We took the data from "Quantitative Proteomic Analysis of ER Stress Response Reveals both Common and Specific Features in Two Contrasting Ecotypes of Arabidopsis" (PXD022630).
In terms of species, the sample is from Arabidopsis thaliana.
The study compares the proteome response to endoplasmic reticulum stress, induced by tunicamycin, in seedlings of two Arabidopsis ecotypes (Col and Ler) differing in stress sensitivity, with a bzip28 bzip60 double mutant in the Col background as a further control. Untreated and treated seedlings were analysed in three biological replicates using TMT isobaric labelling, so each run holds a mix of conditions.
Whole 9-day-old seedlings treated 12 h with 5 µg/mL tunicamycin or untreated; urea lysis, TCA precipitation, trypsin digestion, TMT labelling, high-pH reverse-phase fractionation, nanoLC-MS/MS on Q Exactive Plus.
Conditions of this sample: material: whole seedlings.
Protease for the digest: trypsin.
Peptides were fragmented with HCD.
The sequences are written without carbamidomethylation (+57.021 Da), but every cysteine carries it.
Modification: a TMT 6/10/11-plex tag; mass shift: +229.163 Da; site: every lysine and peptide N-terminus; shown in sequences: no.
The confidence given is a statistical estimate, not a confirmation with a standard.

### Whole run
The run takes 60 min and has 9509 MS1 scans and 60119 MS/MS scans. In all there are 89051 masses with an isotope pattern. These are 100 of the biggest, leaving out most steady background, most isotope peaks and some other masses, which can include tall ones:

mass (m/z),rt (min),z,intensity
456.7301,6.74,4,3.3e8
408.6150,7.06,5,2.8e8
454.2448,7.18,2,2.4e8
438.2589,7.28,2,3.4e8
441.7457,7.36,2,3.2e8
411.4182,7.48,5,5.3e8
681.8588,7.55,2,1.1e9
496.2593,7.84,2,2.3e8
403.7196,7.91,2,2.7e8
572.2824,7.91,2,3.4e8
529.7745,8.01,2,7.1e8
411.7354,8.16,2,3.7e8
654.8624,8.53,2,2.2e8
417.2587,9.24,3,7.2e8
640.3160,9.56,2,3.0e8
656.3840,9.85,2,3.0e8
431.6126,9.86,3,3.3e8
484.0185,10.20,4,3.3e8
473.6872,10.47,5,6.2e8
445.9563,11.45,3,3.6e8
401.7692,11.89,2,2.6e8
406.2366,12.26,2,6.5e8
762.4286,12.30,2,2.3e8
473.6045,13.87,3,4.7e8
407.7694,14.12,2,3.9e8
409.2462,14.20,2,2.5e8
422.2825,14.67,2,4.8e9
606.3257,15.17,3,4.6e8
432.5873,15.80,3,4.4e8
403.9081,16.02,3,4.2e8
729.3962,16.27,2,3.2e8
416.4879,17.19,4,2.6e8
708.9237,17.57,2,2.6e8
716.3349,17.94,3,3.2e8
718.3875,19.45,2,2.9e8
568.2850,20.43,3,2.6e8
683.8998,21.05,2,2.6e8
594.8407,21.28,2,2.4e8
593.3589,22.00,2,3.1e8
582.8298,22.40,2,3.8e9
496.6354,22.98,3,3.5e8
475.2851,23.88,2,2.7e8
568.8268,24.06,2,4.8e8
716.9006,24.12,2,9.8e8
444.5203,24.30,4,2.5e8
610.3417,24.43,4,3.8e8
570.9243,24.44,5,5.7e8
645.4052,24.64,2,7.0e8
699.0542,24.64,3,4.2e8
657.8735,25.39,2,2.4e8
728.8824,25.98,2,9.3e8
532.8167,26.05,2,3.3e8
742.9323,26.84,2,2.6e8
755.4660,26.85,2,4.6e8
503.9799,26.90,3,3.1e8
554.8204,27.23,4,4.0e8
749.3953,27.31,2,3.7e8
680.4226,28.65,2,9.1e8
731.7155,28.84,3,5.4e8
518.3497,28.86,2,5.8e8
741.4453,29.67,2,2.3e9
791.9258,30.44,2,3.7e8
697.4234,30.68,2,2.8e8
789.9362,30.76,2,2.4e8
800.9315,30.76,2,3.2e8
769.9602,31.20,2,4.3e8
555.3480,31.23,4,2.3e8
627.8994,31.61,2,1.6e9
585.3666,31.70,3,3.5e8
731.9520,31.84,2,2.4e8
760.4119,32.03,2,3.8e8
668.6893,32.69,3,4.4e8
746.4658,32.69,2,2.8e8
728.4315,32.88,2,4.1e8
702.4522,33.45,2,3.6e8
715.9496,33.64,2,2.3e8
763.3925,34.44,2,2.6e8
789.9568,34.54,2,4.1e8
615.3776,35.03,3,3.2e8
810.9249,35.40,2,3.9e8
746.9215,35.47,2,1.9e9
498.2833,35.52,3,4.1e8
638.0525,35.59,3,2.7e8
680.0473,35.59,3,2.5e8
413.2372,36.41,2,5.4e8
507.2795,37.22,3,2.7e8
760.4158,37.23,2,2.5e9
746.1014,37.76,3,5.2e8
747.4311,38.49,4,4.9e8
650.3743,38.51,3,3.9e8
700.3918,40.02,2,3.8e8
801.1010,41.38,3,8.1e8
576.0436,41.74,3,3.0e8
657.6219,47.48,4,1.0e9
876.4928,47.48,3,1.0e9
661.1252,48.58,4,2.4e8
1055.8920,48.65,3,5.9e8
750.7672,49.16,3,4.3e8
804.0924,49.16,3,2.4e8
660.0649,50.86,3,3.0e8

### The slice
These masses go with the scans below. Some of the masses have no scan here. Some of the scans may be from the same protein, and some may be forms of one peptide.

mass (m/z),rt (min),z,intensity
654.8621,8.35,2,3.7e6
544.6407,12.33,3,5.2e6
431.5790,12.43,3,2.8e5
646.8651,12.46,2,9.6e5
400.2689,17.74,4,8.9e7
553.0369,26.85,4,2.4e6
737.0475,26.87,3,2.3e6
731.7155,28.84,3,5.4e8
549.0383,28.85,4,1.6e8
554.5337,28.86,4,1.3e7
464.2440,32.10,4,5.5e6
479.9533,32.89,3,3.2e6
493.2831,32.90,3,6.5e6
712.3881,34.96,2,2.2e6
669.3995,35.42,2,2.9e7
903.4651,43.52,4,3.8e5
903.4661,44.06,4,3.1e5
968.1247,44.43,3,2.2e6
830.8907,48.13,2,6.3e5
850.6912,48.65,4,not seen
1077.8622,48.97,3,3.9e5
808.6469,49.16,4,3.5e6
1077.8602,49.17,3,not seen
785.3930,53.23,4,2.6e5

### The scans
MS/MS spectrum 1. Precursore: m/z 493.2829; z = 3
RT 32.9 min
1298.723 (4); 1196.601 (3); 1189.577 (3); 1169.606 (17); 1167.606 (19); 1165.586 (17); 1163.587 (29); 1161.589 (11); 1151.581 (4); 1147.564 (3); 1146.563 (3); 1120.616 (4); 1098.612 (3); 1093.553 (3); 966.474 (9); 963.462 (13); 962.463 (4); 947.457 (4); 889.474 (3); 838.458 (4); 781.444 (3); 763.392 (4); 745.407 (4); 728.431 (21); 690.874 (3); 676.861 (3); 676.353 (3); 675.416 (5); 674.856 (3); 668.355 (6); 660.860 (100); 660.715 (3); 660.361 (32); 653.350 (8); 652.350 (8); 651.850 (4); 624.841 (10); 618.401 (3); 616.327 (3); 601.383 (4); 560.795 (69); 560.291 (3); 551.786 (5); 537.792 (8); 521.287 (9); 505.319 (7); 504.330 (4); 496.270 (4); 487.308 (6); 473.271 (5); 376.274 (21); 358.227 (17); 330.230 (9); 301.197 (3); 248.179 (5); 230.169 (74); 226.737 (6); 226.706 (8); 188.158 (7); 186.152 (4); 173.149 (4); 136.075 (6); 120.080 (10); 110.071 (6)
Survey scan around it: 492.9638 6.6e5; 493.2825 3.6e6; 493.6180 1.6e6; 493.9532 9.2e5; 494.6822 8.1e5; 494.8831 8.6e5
Peak labels: 230.169 -> intact tag | 376.274 -> y1+ | 358.227 -> b1+ | 120.080 -> imm(F) | 330.230 -> a1+ | 521.287 -> b2+ | 668.355 -> b3+ | 136.075 -> imm(Y) | 1120.616 -> y7+ | 838.458 -> b5+ | 781.444 -> b4+
Hits:
1) QYFLGLEK with a sodium ion in place of a proton (+21.982 Da) (unlocalised) - 0.75

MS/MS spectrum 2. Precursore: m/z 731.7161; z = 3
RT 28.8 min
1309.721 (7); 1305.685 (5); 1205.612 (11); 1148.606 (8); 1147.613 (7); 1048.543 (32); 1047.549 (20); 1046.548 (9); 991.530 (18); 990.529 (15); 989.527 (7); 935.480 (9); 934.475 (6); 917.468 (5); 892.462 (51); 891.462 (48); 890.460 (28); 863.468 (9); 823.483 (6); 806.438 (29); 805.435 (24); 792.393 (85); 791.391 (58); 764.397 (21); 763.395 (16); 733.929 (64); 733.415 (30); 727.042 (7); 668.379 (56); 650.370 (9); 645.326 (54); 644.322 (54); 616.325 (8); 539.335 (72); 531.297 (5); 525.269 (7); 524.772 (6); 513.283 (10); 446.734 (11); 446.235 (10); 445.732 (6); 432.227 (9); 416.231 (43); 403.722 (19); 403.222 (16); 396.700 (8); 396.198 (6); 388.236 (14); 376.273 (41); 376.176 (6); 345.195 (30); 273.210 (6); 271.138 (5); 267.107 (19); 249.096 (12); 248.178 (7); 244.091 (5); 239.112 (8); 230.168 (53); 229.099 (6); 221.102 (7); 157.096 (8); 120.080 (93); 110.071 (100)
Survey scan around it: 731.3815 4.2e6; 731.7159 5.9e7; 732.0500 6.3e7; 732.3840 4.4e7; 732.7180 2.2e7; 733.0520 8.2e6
Peak labels: 110.071 -> imm(H) | 120.080 -> imm(F) | 539.335 -> y2+ | 791.391 -> b5+ | 668.379 -> y3+ | 644.322 -> b4+ | 230.168 -> intact tag | 416.231 -> b2+ | 376.273 -> y1+ | 345.195 -> b1+ | 890.460 -> b6+ | 805.435 -> y4+ | 267.107 -> EH internal | 403.222 -> y4++ | 763.395 -> a5+ | 388.236 -> a2+ | 249.096 -> EH-H2O internal | 513.283 -> b3+ | 650.370 -> y3-H2O+ | 1046.548 -> b8+ | 239.112 -> EH-CO internal | 157.096 -> VG internal | 616.325 -> a4+ | 989.527 -> b7+ | 229.099 -> PM internal | 934.475 -> y5+ | 271.138 -> GVN internal | 244.091 -> NE internal
Hits:
1) DAPMFVVGVNEHEYK - 0.99

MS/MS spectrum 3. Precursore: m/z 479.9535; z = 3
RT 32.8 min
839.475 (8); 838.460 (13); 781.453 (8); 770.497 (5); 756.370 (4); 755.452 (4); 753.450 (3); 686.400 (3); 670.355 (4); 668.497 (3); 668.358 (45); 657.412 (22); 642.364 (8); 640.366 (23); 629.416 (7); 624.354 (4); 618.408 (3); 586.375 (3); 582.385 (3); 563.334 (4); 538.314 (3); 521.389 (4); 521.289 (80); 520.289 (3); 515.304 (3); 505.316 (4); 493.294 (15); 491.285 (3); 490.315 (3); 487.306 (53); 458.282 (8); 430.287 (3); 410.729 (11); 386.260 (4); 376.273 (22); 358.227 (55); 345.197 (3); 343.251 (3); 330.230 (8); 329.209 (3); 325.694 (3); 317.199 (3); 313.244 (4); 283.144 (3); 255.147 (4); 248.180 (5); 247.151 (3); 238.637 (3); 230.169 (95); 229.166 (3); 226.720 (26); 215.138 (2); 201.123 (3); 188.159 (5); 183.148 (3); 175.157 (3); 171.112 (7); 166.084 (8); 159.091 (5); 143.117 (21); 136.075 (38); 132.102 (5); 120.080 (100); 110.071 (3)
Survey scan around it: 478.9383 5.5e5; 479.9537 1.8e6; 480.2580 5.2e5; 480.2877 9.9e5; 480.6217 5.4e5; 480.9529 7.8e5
Peak labels: 120.080 -> imm(F) | 230.169 -> intact tag | 521.289 -> b2+ | 358.227 -> b1+ | 487.306 -> y2+ | 668.358 -> b3+ | 136.075 -> imm(Y) | 640.366 -> a3+ | 376.273 -> y1+ | 657.412 -> y4+ | 143.117 -> LG-CO internal | 493.294 -> a2+ | 838.460 -> b5+ | 839.475 -> b5+ isotope | 330.230 -> a1+ | 171.112 -> LG internal | 770.497 -> y5+ | 329.209 -> y4++ | 582.385 -> y3-H2O+
Hits:
1) QYFLGLE[-18.0106]K - 0.85

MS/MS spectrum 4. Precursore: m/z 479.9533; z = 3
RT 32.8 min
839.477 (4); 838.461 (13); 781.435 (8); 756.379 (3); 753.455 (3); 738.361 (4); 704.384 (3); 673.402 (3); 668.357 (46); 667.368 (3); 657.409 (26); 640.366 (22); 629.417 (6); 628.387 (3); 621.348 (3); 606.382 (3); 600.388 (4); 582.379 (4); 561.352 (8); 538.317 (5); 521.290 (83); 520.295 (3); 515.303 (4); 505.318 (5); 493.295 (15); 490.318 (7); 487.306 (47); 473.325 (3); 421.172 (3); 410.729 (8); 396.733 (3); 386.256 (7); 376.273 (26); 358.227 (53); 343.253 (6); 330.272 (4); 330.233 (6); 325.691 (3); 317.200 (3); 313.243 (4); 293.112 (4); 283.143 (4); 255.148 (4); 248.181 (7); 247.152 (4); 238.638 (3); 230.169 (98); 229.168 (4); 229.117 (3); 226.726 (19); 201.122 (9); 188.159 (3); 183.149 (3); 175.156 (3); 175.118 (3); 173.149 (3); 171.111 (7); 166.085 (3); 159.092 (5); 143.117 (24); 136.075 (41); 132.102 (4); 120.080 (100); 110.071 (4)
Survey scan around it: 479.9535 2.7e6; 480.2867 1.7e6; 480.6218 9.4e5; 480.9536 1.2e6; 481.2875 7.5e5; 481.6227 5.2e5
Same precursor as scan 3 and at about the same time. Recurring here: scan 3's b1+, b2+, b3+, b5+, y1+, y2+ and y4+.
Peak labels: 120.080 -> imm(F) | 230.169 -> intact tag | 521.290 -> b2+ | 358.227 -> b1+ | 487.306 -> y2+ | 668.357 -> b3+ | 136.075 -> imm(Y) | 376.273 -> y1+ | 657.409 -> y4+ | 143.117 -> LG-CO internal | 640.366 -> a3+ | 493.295 -> a2+ | 838.461 -> b5+ | 781.435 -> b4+ | 171.111 -> LG internal | 330.233 -> a1+ | 582.379 -> y3-H2O+ | 839.477 -> b5+ isotope | 600.388 -> y3+ | 753.455 -> a4+
Hits:
1) QYFLGLE[-18.0106]K - 0.85

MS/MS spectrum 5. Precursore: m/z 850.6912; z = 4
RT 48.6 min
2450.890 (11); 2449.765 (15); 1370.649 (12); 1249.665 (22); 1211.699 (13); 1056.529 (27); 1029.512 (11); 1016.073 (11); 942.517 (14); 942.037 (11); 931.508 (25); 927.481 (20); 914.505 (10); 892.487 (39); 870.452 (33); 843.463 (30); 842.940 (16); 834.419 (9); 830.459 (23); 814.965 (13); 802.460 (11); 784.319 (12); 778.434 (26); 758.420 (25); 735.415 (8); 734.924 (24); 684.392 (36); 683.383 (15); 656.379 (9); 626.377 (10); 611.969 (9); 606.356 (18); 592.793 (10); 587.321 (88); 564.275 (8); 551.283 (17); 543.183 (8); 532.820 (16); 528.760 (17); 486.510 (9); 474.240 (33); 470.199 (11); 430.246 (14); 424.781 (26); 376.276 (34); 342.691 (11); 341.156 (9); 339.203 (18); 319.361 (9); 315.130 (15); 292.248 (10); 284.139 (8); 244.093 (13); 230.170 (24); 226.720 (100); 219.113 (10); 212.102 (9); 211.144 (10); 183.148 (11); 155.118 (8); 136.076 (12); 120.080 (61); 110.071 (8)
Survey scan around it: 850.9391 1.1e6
Peak labels: 587.321 -> b3+ | 120.080 -> imm(F) | 892.487 -> y12++ | 684.392 -> b4+ | 376.276 -> y1+ | 870.452 -> b5+ | 474.240 -> b2+ | 1056.529 -> b7+ | 778.434 -> y10++ | 424.781 -> y3++ | 758.420 -> y17+++ | 230.170 -> intact tag | 734.924 -> y9++ | 927.481 -> b6+ | 606.356 -> y6++ | 532.820 -> y5++ | 842.940 -> y11++ | 315.130 -> GEAG internal | 1211.699 -> y6+ | 244.093 -> GAD internal | 1370.649 -> b11+ | 470.199 -> PWGE internal | 942.037 -> y13++ | 183.148 -> IP-CO internal | 211.144 -> IP internal | 341.156 -> PWG internal | 656.379 -> a4+ | 284.139 -> PW internal | 735.415 -> y9++ isotope
Hits:
1) EDIPWGEAGADFVVESTGVFTDKDK - 0.99

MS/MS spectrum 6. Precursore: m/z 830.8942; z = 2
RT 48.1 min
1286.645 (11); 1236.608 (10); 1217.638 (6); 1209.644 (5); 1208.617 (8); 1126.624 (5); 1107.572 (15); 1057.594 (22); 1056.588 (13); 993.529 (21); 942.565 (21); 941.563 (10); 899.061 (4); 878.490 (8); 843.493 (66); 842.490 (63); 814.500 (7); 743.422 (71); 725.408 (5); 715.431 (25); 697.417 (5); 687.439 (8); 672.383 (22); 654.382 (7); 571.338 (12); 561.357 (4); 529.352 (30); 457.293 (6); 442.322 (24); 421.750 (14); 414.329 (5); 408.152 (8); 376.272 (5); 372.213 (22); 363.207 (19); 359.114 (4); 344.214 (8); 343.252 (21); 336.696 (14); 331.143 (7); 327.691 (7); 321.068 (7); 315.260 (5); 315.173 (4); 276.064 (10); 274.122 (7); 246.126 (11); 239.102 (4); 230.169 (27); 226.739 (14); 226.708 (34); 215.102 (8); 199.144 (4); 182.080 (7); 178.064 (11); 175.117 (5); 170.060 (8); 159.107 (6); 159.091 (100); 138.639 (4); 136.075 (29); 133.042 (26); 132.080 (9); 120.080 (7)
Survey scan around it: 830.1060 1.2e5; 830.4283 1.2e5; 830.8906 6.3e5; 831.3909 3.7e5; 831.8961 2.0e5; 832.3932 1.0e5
Peak labels: 159.091 -> imm(W) | 529.352 -> b3+ | 136.075 -> imm(Y) | 230.169 -> intact tag | 715.431 -> b4+ | 442.322 -> b2+ | 993.529 -> b6+ | 343.252 -> b1+ | 1107.572 -> b7+ | 1236.608 -> b8+ | 878.490 -> b5+ | 1208.617 -> a8+ | 687.439 -> a4+ | 182.080 -> y1+ | 414.329 -> a2+ | 315.260 -> a1+ | 697.417 -> b4-H2O+ | 359.114 -> DNE internal | 239.102 -> y2+
Hits:
1) LVSWYDNEWGY - 0.99

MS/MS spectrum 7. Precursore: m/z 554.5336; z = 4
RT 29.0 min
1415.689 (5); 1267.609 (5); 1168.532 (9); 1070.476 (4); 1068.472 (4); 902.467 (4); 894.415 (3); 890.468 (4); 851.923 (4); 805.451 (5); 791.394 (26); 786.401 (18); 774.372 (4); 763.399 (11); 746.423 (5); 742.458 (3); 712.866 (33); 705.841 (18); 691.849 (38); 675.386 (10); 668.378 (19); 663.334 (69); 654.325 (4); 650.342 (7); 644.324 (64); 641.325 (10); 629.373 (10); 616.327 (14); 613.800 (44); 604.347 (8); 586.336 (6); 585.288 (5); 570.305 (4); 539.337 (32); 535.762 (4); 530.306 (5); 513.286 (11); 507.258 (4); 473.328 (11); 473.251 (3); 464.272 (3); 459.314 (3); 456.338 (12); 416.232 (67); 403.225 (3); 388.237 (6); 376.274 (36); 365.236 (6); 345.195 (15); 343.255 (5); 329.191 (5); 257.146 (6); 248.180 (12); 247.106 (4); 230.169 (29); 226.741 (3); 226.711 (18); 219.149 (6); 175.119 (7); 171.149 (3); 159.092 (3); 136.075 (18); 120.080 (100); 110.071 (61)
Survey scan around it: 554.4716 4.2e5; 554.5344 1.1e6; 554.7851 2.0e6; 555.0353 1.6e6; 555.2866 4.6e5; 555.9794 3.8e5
Compared with scan 2, the neutral mass is about 21.98 Da heavier. Shared peaks include scan 2's b3+, b4+, b5+, b6+, y1+, y2+, y3+ and y4++.
Peak labels: 120.080 -> imm(F) | 663.334 -> y9++ | 416.232 -> b2+ | 644.324 -> b4+ | 110.071 -> imm(H) | 613.800 -> y8++ | 376.274 -> y1+ | 712.866 -> y10++ | 539.337 -> y2+ | 230.169 -> intact tag | 791.394 -> b5+ | 668.378 -> y3+ | 786.401 -> y11++ | 136.075 -> imm(Y) | 345.195 -> b1+ | 616.327 -> a4+ | 763.399 -> a5+ | 513.286 -> b3+ | 388.237 -> a2+ | 585.288 -> y7++ | 890.468 -> b6+ | 851.923 -> y12++ | 774.372 -> b12++ | 654.325 -> y9-H2O++ | 403.225 -> y4++
Hits:
1) DAPMFVVGVNEHEYK, carrying a sodium ion in place of a proton (+21.982 Da) at an undetermined site - 0.90

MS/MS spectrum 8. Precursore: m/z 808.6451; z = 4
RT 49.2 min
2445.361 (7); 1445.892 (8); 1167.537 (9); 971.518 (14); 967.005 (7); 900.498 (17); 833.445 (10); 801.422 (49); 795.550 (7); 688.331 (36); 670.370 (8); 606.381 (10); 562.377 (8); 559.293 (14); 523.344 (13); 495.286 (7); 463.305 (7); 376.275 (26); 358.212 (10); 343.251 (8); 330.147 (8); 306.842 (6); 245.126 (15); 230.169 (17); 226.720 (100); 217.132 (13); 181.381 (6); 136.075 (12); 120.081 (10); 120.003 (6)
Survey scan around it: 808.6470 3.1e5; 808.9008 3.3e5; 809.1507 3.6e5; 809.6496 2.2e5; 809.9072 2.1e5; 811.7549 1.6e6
Peak labels: 801.422 -> b5+ | 688.331 -> b4+ | 376.275 -> y1+ | 900.498 -> b6+ | 230.169 -> intact tag | 245.126 -> PF internal | 971.518 -> b7+ | 559.293 -> b3+ | 217.132 -> PF-CO internal | 523.344 -> y2+ | 136.075 -> imm(Y) | 120.081 -> imm(F) | 358.212 -> PFI internal | 606.381 -> y3-CH4SO+ | 833.445 -> y4+ | 670.370 -> y3+
Hits:
1) DDVELVAVNDPFITTEYM[+15.9949]TYM[+15.9949]FK - 0.90

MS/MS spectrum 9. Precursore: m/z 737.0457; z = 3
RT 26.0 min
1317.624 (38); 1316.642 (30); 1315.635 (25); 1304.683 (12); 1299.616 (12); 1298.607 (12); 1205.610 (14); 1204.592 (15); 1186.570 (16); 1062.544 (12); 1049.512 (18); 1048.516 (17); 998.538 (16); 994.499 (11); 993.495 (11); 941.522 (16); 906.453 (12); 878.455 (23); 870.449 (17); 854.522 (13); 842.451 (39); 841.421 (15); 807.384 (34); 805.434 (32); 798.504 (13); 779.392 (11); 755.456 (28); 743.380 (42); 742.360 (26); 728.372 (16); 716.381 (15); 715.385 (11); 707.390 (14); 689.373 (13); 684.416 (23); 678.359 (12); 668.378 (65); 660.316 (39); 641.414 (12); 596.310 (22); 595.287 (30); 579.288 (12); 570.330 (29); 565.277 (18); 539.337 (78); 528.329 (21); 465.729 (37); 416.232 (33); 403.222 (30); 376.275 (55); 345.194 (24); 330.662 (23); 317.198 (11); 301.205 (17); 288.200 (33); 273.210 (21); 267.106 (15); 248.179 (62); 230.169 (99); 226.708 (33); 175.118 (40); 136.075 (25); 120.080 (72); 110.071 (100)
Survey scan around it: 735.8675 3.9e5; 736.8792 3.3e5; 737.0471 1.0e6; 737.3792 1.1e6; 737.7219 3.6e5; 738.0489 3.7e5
Against scan 2, the neutral mass is about 15.99 Da heavier. The peaks in common include scan 2's b1+, b2+, y1+, y2+, y3+, y4+ and y4++. Shifted by that mass: scan 2's b4+ to 660.316, b5+ to 807.384, b6+ to 906.453, b8+ to 1062.544.
Peak labels: 110.071 -> imm(H) | 230.169 -> intact tag | 539.337 -> y2+ | 120.080 -> imm(F) | 668.378 -> y3+ | 376.275 -> y1+ | 743.380 -> b5-CH4SO+ | 842.451 -> b6-CH4SO+ | 660.316 -> b4+ | 807.384 -> b5+ | 416.232 -> b2+ | 805.434 -> y4+ | 403.222 -> y4++ | 136.075 -> imm(Y) | 345.194 -> b1+ | 878.455 -> a6+ | 1049.512 -> y6+ isotope | 1048.516 -> y6+ | 998.538 -> b8-CH4SO+ | 941.522 -> b7-CH4SO+ | 1204.592 -> y8+ | 1205.610 -> y8+ isotope | 1062.544 -> b8+ | 906.453 -> b6+ | 779.392 -> a5+ | 317.198 -> a1+
Hits:
1) DAPM[+15.9949]FVVGVNEHEYK - 0.99
Apparently also in the isolation window: NIAIGGVQEEVYHPNALR [z=3] - 175.118 -> y1+ | 288.200 -> y2+ | 528.329 -> b3+ | 570.330 -> y5+ | 641.414 -> b4+ | 707.390 -> y6+ | 755.456 -> b6+ | 854.522 -> b7+ | 870.449 -> y7+

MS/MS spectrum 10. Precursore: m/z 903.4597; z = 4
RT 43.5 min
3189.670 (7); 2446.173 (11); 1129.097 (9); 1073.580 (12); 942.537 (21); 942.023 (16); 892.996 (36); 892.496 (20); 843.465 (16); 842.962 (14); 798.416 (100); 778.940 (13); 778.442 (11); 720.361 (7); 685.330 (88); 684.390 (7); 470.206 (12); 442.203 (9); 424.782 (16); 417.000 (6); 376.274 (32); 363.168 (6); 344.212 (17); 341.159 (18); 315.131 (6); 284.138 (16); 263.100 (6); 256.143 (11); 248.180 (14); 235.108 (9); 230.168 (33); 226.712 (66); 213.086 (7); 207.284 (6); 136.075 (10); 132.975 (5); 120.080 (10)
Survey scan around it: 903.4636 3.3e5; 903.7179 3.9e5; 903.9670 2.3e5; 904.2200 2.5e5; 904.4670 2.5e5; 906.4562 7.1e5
Relative to scan 5, this peptide measures about 211.07 Da heavier. Recurring here: that scan's y1+, y3++, y10++, y12++ and y13++. Moved by the same mass: scan 5's b2+ to 685.330 (b4+ here).
Peak labels: 798.416 -> b5+ | 685.330 -> b4+ | 892.996 -> y12++ isotope | 230.168 -> intact tag | 376.274 -> y1+ | 942.537 -> y13++ isotope | 892.496 -> y12++ | 341.159 -> PWG internal | 344.212 -> b1+ | 942.023 -> y13++ | 843.465 -> y11++ isotope | 284.138 -> PW internal | 424.782 -> y3++ | 842.962 -> y11++ | 778.940 -> y10++ isotope | 470.206 -> PWGE internal | 256.143 -> PW-CO internal | 778.442 -> y10++ | 120.080 -> imm(F) | 235.108 -> DF-CO internal | 684.390 -> y8++ | 263.100 -> DF internal | 315.131 -> GEAG internal
Hits:
1) NPEDIPWGEAGADFVVESTGVFTDKDK - 0.90

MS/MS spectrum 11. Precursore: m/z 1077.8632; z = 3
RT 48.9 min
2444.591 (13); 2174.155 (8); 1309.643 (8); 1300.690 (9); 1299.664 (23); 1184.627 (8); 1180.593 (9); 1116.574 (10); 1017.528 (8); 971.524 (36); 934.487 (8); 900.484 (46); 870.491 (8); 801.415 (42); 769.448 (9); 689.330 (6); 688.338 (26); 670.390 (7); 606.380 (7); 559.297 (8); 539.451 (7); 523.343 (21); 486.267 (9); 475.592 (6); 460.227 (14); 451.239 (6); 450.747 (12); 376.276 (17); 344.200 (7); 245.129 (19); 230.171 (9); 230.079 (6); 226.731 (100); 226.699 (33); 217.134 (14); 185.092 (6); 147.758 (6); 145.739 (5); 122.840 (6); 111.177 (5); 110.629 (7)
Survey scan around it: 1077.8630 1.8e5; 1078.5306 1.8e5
The same neutral mass as scan 8, in a different charge state and at about the same time. The peaks in common include scan 8's b3+, b4+, b5+, b6+, b7+, y1+ and y2+.
Peak labels: 900.484 -> b6+ | 801.415 -> b5+ | 971.524 -> b7+ | 688.338 -> b4+ | 1299.664 -> b10+ | 523.343 -> y2+ | 245.129 -> PF internal | 376.276 -> y1+ | 460.227 -> b2+ | 217.134 -> PF-CO internal | 769.448 -> y4-CH4SO+ | 230.171 -> intact tag | 1180.593 -> y7-CH4SO+ | 934.487 -> y5+ | 1184.627 -> b9+ | 1309.643 -> y8-CH4SO+ | 870.491 -> y5-CH4SO+ | 559.297 -> b3+ | 1017.528 -> y6-CH4SO+ | 670.390 -> y3+ | 606.380 -> y3-CH4SO+ | 689.330 -> b4+ isotope | 230.079 -> ND internal
Hits:
1) DDVELVAVNDPFITTEYM[+15.9949]TYM[+15.9949]FK - 0.99

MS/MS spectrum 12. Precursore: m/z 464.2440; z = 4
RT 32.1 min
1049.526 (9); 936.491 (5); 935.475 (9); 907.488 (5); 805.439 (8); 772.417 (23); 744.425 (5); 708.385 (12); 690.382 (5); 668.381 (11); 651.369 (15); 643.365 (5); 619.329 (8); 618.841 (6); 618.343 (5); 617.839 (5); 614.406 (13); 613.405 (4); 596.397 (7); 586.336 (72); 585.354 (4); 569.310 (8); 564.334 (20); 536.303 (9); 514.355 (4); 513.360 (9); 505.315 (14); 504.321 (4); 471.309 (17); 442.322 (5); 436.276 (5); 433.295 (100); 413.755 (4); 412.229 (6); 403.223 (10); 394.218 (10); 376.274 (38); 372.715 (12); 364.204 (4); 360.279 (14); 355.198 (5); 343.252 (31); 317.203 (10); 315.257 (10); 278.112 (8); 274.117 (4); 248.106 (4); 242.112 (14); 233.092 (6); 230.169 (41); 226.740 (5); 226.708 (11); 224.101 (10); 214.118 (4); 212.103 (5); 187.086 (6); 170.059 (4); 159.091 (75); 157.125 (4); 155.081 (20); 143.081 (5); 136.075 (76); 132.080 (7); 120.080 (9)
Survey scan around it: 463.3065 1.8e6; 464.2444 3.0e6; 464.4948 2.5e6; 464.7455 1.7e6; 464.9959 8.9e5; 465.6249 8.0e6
Peak labels: 433.295 -> y2+ | 136.075 -> imm(Y) | 159.091 -> imm(W) | 586.336 -> b3+ | 230.169 -> intact tag | 376.274 -> y1+ | 343.252 -> b1+ | 772.417 -> b4+ | 564.334 -> y3+ | 155.081 -> PG internal | 471.309 -> b2+ | 651.369 -> y4+ | 242.112 -> PGS internal | 708.385 -> y5+ | 403.223 -> y6++ | 315.257 -> a1+ | 394.218 -> y6-H2O++ | 224.101 -> PGS-H2O internal | 1049.526 -> b6+ | 935.475 -> b5+ | 805.439 -> y6+ | 278.112 -> YN internal | 569.310 -> b3-NH3+ | 936.491 -> b5+ isotope | 212.103 -> NP internal | 907.488 -> a5+ | 690.382 -> y5-H2O+ | 744.425 -> a4+
Hits:
1) LQDWYNPGSMGK - 0.99

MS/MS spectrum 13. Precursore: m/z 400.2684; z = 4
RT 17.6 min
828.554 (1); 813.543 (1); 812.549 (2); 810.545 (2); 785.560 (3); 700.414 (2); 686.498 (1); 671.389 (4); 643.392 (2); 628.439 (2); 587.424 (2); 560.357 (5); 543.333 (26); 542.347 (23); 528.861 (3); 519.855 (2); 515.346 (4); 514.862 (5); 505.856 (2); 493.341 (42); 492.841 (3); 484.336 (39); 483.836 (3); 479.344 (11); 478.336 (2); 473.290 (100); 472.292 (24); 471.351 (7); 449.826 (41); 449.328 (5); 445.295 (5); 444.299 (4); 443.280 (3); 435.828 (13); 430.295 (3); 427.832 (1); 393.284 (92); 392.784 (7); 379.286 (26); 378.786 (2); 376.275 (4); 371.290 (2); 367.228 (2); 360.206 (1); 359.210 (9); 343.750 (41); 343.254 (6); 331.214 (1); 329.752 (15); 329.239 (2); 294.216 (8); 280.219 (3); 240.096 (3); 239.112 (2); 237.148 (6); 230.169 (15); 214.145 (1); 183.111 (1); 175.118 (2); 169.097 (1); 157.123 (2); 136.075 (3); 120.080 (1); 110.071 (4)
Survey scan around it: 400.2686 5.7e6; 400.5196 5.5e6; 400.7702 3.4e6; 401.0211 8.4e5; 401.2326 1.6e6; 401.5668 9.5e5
Peak labels: 393.284 -> b3++ | 449.826 -> b4++ | 343.750 -> b2++ | 484.336 -> b5++ | 543.333 -> y3-NH3+ | 542.347 -> y3-H2O+ | 230.169 -> intact tag | 294.216 -> b1++ | 560.357 -> y3+ | 445.295 -> y2-H2O+ | 376.275 -> y1+ | 785.560 -> b3+ | 700.414 -> y5+ | 587.424 -> b1+ | 519.855 -> b6++ | 183.111 -> IS[-18.0106] internal | 686.498 -> b2+ | 169.097 -> AP internal
Hits:
1) KVVIS[-18.0106]APSK - 0.65
2) KVVISAPS[-18.0106]K - 0.25

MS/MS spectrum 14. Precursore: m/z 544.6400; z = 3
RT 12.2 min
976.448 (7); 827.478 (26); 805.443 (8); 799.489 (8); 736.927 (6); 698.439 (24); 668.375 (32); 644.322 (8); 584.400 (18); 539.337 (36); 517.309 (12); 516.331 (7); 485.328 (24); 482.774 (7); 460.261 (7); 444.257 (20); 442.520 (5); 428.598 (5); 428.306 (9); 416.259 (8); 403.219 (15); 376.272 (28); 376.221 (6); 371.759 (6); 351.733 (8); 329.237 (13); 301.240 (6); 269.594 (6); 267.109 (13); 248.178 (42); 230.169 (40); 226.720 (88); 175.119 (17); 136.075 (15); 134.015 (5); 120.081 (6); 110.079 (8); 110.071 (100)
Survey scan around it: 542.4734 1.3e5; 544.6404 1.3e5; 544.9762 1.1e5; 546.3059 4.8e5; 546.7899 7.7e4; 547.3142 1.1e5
Against scan 2, this peptide measures about 561.23 Da lighter. The peaks in common include that scan's y1+, y2+, y3+, y4+ and y4++. Shifted by that mass: that scan's b6+ to 329.237 (b1+ here), b7+ to 428.306 (b2+ here), b8+ to 485.328 (b3+ here).
Peak labels: 110.071 -> imm(H) | 230.169 -> intact tag | 539.337 -> y2+ | 668.375 -> y3+ | 376.272 -> y1+ | 827.478 -> b6+ | 485.328 -> b3+ | 698.439 -> b5+ | 584.400 -> b4+ | 136.075 -> imm(Y) | 403.219 -> y4++ | 329.237 -> b1+ | 267.109 -> EH internal | 428.306 -> b2+ | 805.443 -> y4+ | 799.489 -> a6+ | 482.774 -> b7++ | 301.240 -> a1+
Hits:
1) VVGVNEHEYK - 0.99

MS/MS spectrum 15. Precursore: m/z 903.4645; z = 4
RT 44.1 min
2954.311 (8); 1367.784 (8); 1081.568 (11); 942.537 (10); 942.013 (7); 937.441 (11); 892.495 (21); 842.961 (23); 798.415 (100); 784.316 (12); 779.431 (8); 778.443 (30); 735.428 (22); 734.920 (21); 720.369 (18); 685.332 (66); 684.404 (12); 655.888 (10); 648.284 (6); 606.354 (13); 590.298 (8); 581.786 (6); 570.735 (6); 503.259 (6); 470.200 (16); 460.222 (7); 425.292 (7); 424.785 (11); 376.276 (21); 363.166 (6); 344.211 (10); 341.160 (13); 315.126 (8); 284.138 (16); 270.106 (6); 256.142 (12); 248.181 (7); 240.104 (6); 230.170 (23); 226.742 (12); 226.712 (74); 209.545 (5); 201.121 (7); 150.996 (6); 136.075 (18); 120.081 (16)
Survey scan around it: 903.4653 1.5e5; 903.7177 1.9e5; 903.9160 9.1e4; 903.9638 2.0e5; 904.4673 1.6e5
Same precursor as scan 10. Shared peaks include scan 10's b5+, y1+, y3++, y8++, y10++, y11++, y12++ and y13++.
Peak labels: 798.415 -> b5+ | 685.332 -> b4+ | 778.443 -> y10++ | 230.170 -> intact tag | 842.961 -> y11++ | 735.428 -> y9++ isotope | 376.276 -> y1+ | 734.920 -> y9++ | 892.495 -> y12++ | 470.200 -> PWGE internal | 120.081 -> imm(F) | 284.138 -> PW internal | 341.160 -> PWG internal | 606.354 -> y6++ | 684.404 -> y8++ | 256.142 -> PW-CO internal | 424.785 -> y3++ | 1081.568 -> b7+ | 344.211 -> b1+ | 655.888 -> y7++ | 315.126 -> GEAG internal | 1367.784 -> y8+ | 942.013 -> y13++ | 425.292 -> y3++ isotope
Hits:
1) NPEDIPWGEAGADFVVESTGVFTDKDK - 0.99

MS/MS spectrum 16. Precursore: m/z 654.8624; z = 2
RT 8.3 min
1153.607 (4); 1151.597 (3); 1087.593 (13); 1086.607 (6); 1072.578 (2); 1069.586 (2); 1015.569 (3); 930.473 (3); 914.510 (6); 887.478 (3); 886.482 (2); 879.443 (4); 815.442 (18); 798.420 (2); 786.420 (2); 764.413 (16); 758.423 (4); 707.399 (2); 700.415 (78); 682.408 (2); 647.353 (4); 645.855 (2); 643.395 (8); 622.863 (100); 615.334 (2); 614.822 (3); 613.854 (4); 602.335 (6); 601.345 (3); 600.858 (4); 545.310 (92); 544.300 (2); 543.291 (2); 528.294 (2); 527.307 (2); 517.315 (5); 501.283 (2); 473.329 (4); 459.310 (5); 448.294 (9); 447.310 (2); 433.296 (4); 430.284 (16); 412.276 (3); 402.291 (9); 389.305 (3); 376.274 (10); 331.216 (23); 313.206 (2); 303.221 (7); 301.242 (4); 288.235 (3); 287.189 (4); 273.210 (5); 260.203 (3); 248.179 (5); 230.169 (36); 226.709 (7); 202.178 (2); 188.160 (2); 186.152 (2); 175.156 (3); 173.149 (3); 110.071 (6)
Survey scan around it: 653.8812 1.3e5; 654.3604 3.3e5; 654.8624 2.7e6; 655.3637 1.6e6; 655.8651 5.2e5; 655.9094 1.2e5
Peak labels: 622.863 -> precursor-CH4SO++ | 545.310 -> b3+ | 700.415 -> y5-CH4SO+ | 230.169 -> intact tag | 331.216 -> b1+ | 815.442 -> y6-CH4SO+ | 430.284 -> b2+ | 764.413 -> y5+ | 376.274 -> y1+ | 402.291 -> a2+ | 643.395 -> y4-CH4SO+ | 303.221 -> a1+ | 602.335 -> b4+ | 914.510 -> y7-CH4SO+ | 517.315 -> a3+ | 459.310 -> y2-CH4SO+ | 758.423 -> a6+ | 879.443 -> y6+ | 412.276 -> b2-H2O+ | 707.399 -> y4+ | 645.855 -> precursor-H2O++ | 527.307 -> b3-H2O+ | 786.420 -> b6+
Hits:
1) TVDGPSM[+15.9949]K - 0.99

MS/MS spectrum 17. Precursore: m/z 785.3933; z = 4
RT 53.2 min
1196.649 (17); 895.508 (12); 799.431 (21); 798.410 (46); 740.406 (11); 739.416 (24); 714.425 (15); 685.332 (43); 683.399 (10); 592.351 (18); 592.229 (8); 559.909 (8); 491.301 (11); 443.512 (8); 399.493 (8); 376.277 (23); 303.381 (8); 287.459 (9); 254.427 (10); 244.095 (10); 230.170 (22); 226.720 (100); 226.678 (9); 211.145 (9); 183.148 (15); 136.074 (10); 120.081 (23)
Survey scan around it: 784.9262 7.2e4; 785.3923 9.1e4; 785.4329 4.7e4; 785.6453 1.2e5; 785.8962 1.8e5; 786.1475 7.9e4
Compared with scan 10, this peptide measures about 472.27 Da lighter. Recurring here: scan 10's b4+, b5+ and y1+.
Peak labels: 798.410 -> b5+ | 685.332 -> b4+ | 739.416 -> y4+ | 120.081 -> imm(F) | 376.277 -> y1+ | 230.170 -> intact tag | 592.351 -> y3+ | 491.301 -> y2+ | 244.095 -> GAD internal
Hits:
1) NPEDIPWGEAGADFVVESTGVFTDK - 0.90

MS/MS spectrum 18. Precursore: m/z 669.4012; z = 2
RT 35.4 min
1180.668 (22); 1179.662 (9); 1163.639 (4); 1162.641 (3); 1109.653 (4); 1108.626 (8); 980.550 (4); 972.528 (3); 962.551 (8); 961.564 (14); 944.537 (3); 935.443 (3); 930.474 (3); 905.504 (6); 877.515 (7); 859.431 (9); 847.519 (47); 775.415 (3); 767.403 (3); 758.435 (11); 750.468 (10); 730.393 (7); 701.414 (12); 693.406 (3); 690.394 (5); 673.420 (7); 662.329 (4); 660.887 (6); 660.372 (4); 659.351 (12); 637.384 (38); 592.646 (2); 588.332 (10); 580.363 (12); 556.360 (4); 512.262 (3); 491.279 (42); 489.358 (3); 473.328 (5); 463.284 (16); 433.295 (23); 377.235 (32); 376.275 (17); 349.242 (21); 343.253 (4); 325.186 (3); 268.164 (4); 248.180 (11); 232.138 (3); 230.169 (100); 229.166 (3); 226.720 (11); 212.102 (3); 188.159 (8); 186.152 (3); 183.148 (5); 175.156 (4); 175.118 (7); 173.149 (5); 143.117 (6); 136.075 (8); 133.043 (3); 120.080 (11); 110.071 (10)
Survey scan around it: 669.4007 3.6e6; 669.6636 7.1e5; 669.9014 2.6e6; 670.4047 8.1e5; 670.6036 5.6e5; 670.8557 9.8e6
Peak labels: 230.169 -> intact tag | 847.519 -> y6+ | 491.279 -> b2+ | 637.384 -> y4+ | 377.235 -> b1+ | 433.295 -> y2+ | 349.242 -> a1+ | 376.275 -> y1+ | 463.284 -> a2+ | 961.564 -> y7+ | 580.363 -> y3+ | 701.414 -> b4+ | 120.080 -> imm(F) | 758.435 -> b5+ | 750.468 -> y5+ | 588.332 -> b3+ | 673.420 -> a4+ | 877.515 -> a6+ | 660.887 -> precursor-NH3++ | 905.504 -> b6+ | 268.164 -> PLG internal | 212.102 -> NP internal | 325.186 -> NPL internal
Hits:
1) FNPLGFGK - 0.99

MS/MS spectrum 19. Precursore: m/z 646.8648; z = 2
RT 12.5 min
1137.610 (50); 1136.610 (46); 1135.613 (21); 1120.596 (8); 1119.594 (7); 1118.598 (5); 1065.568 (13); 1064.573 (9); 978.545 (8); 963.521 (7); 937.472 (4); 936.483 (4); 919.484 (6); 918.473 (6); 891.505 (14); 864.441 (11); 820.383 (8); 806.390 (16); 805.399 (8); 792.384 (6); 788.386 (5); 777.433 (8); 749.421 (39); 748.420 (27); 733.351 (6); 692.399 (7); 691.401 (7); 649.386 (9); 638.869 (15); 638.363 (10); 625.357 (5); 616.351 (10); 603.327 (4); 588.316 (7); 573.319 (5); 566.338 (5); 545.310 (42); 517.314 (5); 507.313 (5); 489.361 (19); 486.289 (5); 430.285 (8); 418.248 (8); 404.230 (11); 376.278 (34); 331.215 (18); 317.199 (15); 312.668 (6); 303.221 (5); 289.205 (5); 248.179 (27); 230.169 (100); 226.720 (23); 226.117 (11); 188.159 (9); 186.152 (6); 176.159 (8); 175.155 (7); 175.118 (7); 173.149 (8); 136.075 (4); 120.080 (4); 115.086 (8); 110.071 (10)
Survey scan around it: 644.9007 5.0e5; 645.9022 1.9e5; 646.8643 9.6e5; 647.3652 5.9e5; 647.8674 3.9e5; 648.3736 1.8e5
Compared with scan 16, the neutral mass is about 16.00 Da lighter. Recurring here: that scan's b1+, b2+, b3+ and y1+. Shifted by that mass: that scan's y4+ to 691.401, y5+ to 748.420.
Peak labels: 230.169 -> intact tag | 545.310 -> b3+ | 376.278 -> y1+ | 748.420 -> y5+ | 331.215 -> b1+ | 638.869 -> precursor-NH3++ isotope | 638.363 -> precursor-NH3++ | 430.285 -> b2+ | 691.401 -> y4+ | 303.221 -> a1+ | 507.313 -> y2+ | 517.314 -> a3+
Hits:
1) TVDGPSMK - 0.99

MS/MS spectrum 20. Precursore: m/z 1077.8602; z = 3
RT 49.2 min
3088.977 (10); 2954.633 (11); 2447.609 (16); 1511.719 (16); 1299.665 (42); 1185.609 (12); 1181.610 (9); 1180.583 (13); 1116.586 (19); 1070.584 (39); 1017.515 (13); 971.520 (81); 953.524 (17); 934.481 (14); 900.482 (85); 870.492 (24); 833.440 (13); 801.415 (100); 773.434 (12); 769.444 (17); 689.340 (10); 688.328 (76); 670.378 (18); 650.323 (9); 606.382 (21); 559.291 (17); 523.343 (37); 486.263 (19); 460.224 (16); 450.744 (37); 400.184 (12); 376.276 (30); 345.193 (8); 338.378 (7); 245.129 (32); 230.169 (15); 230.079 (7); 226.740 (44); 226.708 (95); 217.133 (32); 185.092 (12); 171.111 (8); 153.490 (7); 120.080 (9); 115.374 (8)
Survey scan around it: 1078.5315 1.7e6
The same neutral mass as scan 8, in a different charge state and at about the same time. Shared peaks include scan 8's b4+, b5+, b6+, b7+, y1+, y2+, y3+ and y4+.
Peak labels: 801.415 -> b5+ | 900.482 -> b6+ | 971.520 -> b7+ | 688.328 -> b4+ | 1299.665 -> b10+ | 1070.584 -> b8+ | 523.343 -> y2+ | 245.129 -> PF internal | 217.133 -> PF-CO internal | 376.276 -> y1+ | 870.492 -> y5-CH4SO+ | 606.382 -> y3-CH4SO+ | 670.378 -> y3+ | 559.291 -> b3+ | 769.444 -> y4-CH4SO+ | 953.524 -> b7-H2O+ | 1511.719 -> y10-CH4SO+ | 460.224 -> b2+ | 230.169 -> intact tag | 934.481 -> y5+ | 833.440 -> y4+ | 1017.515 -> y6-CH4SO+ | 1180.583 -> y7-CH4SO+ | 400.184 -> AVND internal | 689.340 -> PFITTE internal | 120.080 -> imm(F) | 171.111 -> VA internal | 345.193 -> b1+ | 230.079 -> ND internal
Hits:
1) DDVELVAVNDPFITTEYM[+15.9949]TYM[+15.9949]FK - 0.99

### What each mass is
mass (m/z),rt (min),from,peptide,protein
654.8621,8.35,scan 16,TVDGPSM[+15.9949]K,GAPC2 (or a close relative)
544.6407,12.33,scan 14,VVGVNEHEYK,GAPC2 (or a close relative)
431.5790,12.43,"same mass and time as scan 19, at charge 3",TVDGPSMK,GAPC2 (or a close relative)
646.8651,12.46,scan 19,TVDGPSMK,GAPC2 (or a close relative)
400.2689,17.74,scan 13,KVVIS[-18.0106]APSK (site uncertain),GAPC2 (or a close relative)
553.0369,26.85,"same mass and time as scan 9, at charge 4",DAPM[+15.9949]FVVGVNEHEYK,GAPC2 (or a close relative)
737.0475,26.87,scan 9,DAPM[+15.9949]FVVGVNEHEYK,GAPC2 (or a close relative)
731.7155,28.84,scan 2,DAPMFVVGVNEHEYK,GAPC2 (or a close relative)
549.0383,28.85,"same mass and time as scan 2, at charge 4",DAPMFVVGVNEHEYK,GAPC2 (or a close relative)
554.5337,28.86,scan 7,DAPMFVVGVNEHEYK + a sodium ion in place of a proton (+21.982 Da) (site open),GAPC2 (or a close relative)
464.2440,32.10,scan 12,LQDWYNPGSMGK,LHCA3
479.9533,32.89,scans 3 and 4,QYFLGLE[-18.0106]K,LHCA3
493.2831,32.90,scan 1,"QYFLGLEK and a sodium ion in place of a proton (+21.982 Da), position not fixed by the fragments (uncertain)","LHCA3, if the peptide is right"
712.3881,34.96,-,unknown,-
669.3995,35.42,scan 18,FNPLGFGK,LHCA3
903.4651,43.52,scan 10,NPEDIPWGEAGADFVVESTGVFTDKDK,GAPC2
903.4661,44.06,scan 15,NPEDIPWGEAGADFVVESTGVFTDKDK,GAPC2
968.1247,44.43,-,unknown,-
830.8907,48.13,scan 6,LVSWYDNEWGY,GAPC2 (or a close relative)
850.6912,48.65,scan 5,EDIPWGEAGADFVVESTGVFTDKDK,GAPC2
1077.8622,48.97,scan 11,DDVELVAVNDPFITTEYM[+15.9949]TYM[+15.9949]FK,GAPC2 (or a close relative)
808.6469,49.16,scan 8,DDVELVAVNDPFITTEYM[+15.9949]TYM[+15.9949]FK,GAPC2 (or a close relative)
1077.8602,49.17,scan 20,DDVELVAVNDPFITTEYM[+15.9949]TYM[+15.9949]FK,GAPC2 (or a close relative)
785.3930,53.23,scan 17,NPEDIPWGEAGADFVVESTGVFTDK,GAPC2

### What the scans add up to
- Scans 2, 5, 6, 7, 8, 9, 10, 11, 13, 14, 15, 16, 17, 19 and 20: 9 peptides of Glyceraldehyde-3-phosphate dehydrogenase GAPC2, cytosolic (GAPC2, Q9FX54). These scans cover residues 28-50, 85-111, 122-145, 191-198 and 314-324 of its 338 residues. 6 of the peptides could also come from a close relative.
- Scans 3, 4, 12 and 18: 3 peptides of Photosystem I chlorophyll a/b-binding protein 3-1, chloroplastic (LHCA3, Q9SY97). These scans cover residues 171-190 and 206-213 of its 273 residues. Scan 1 may belong here too.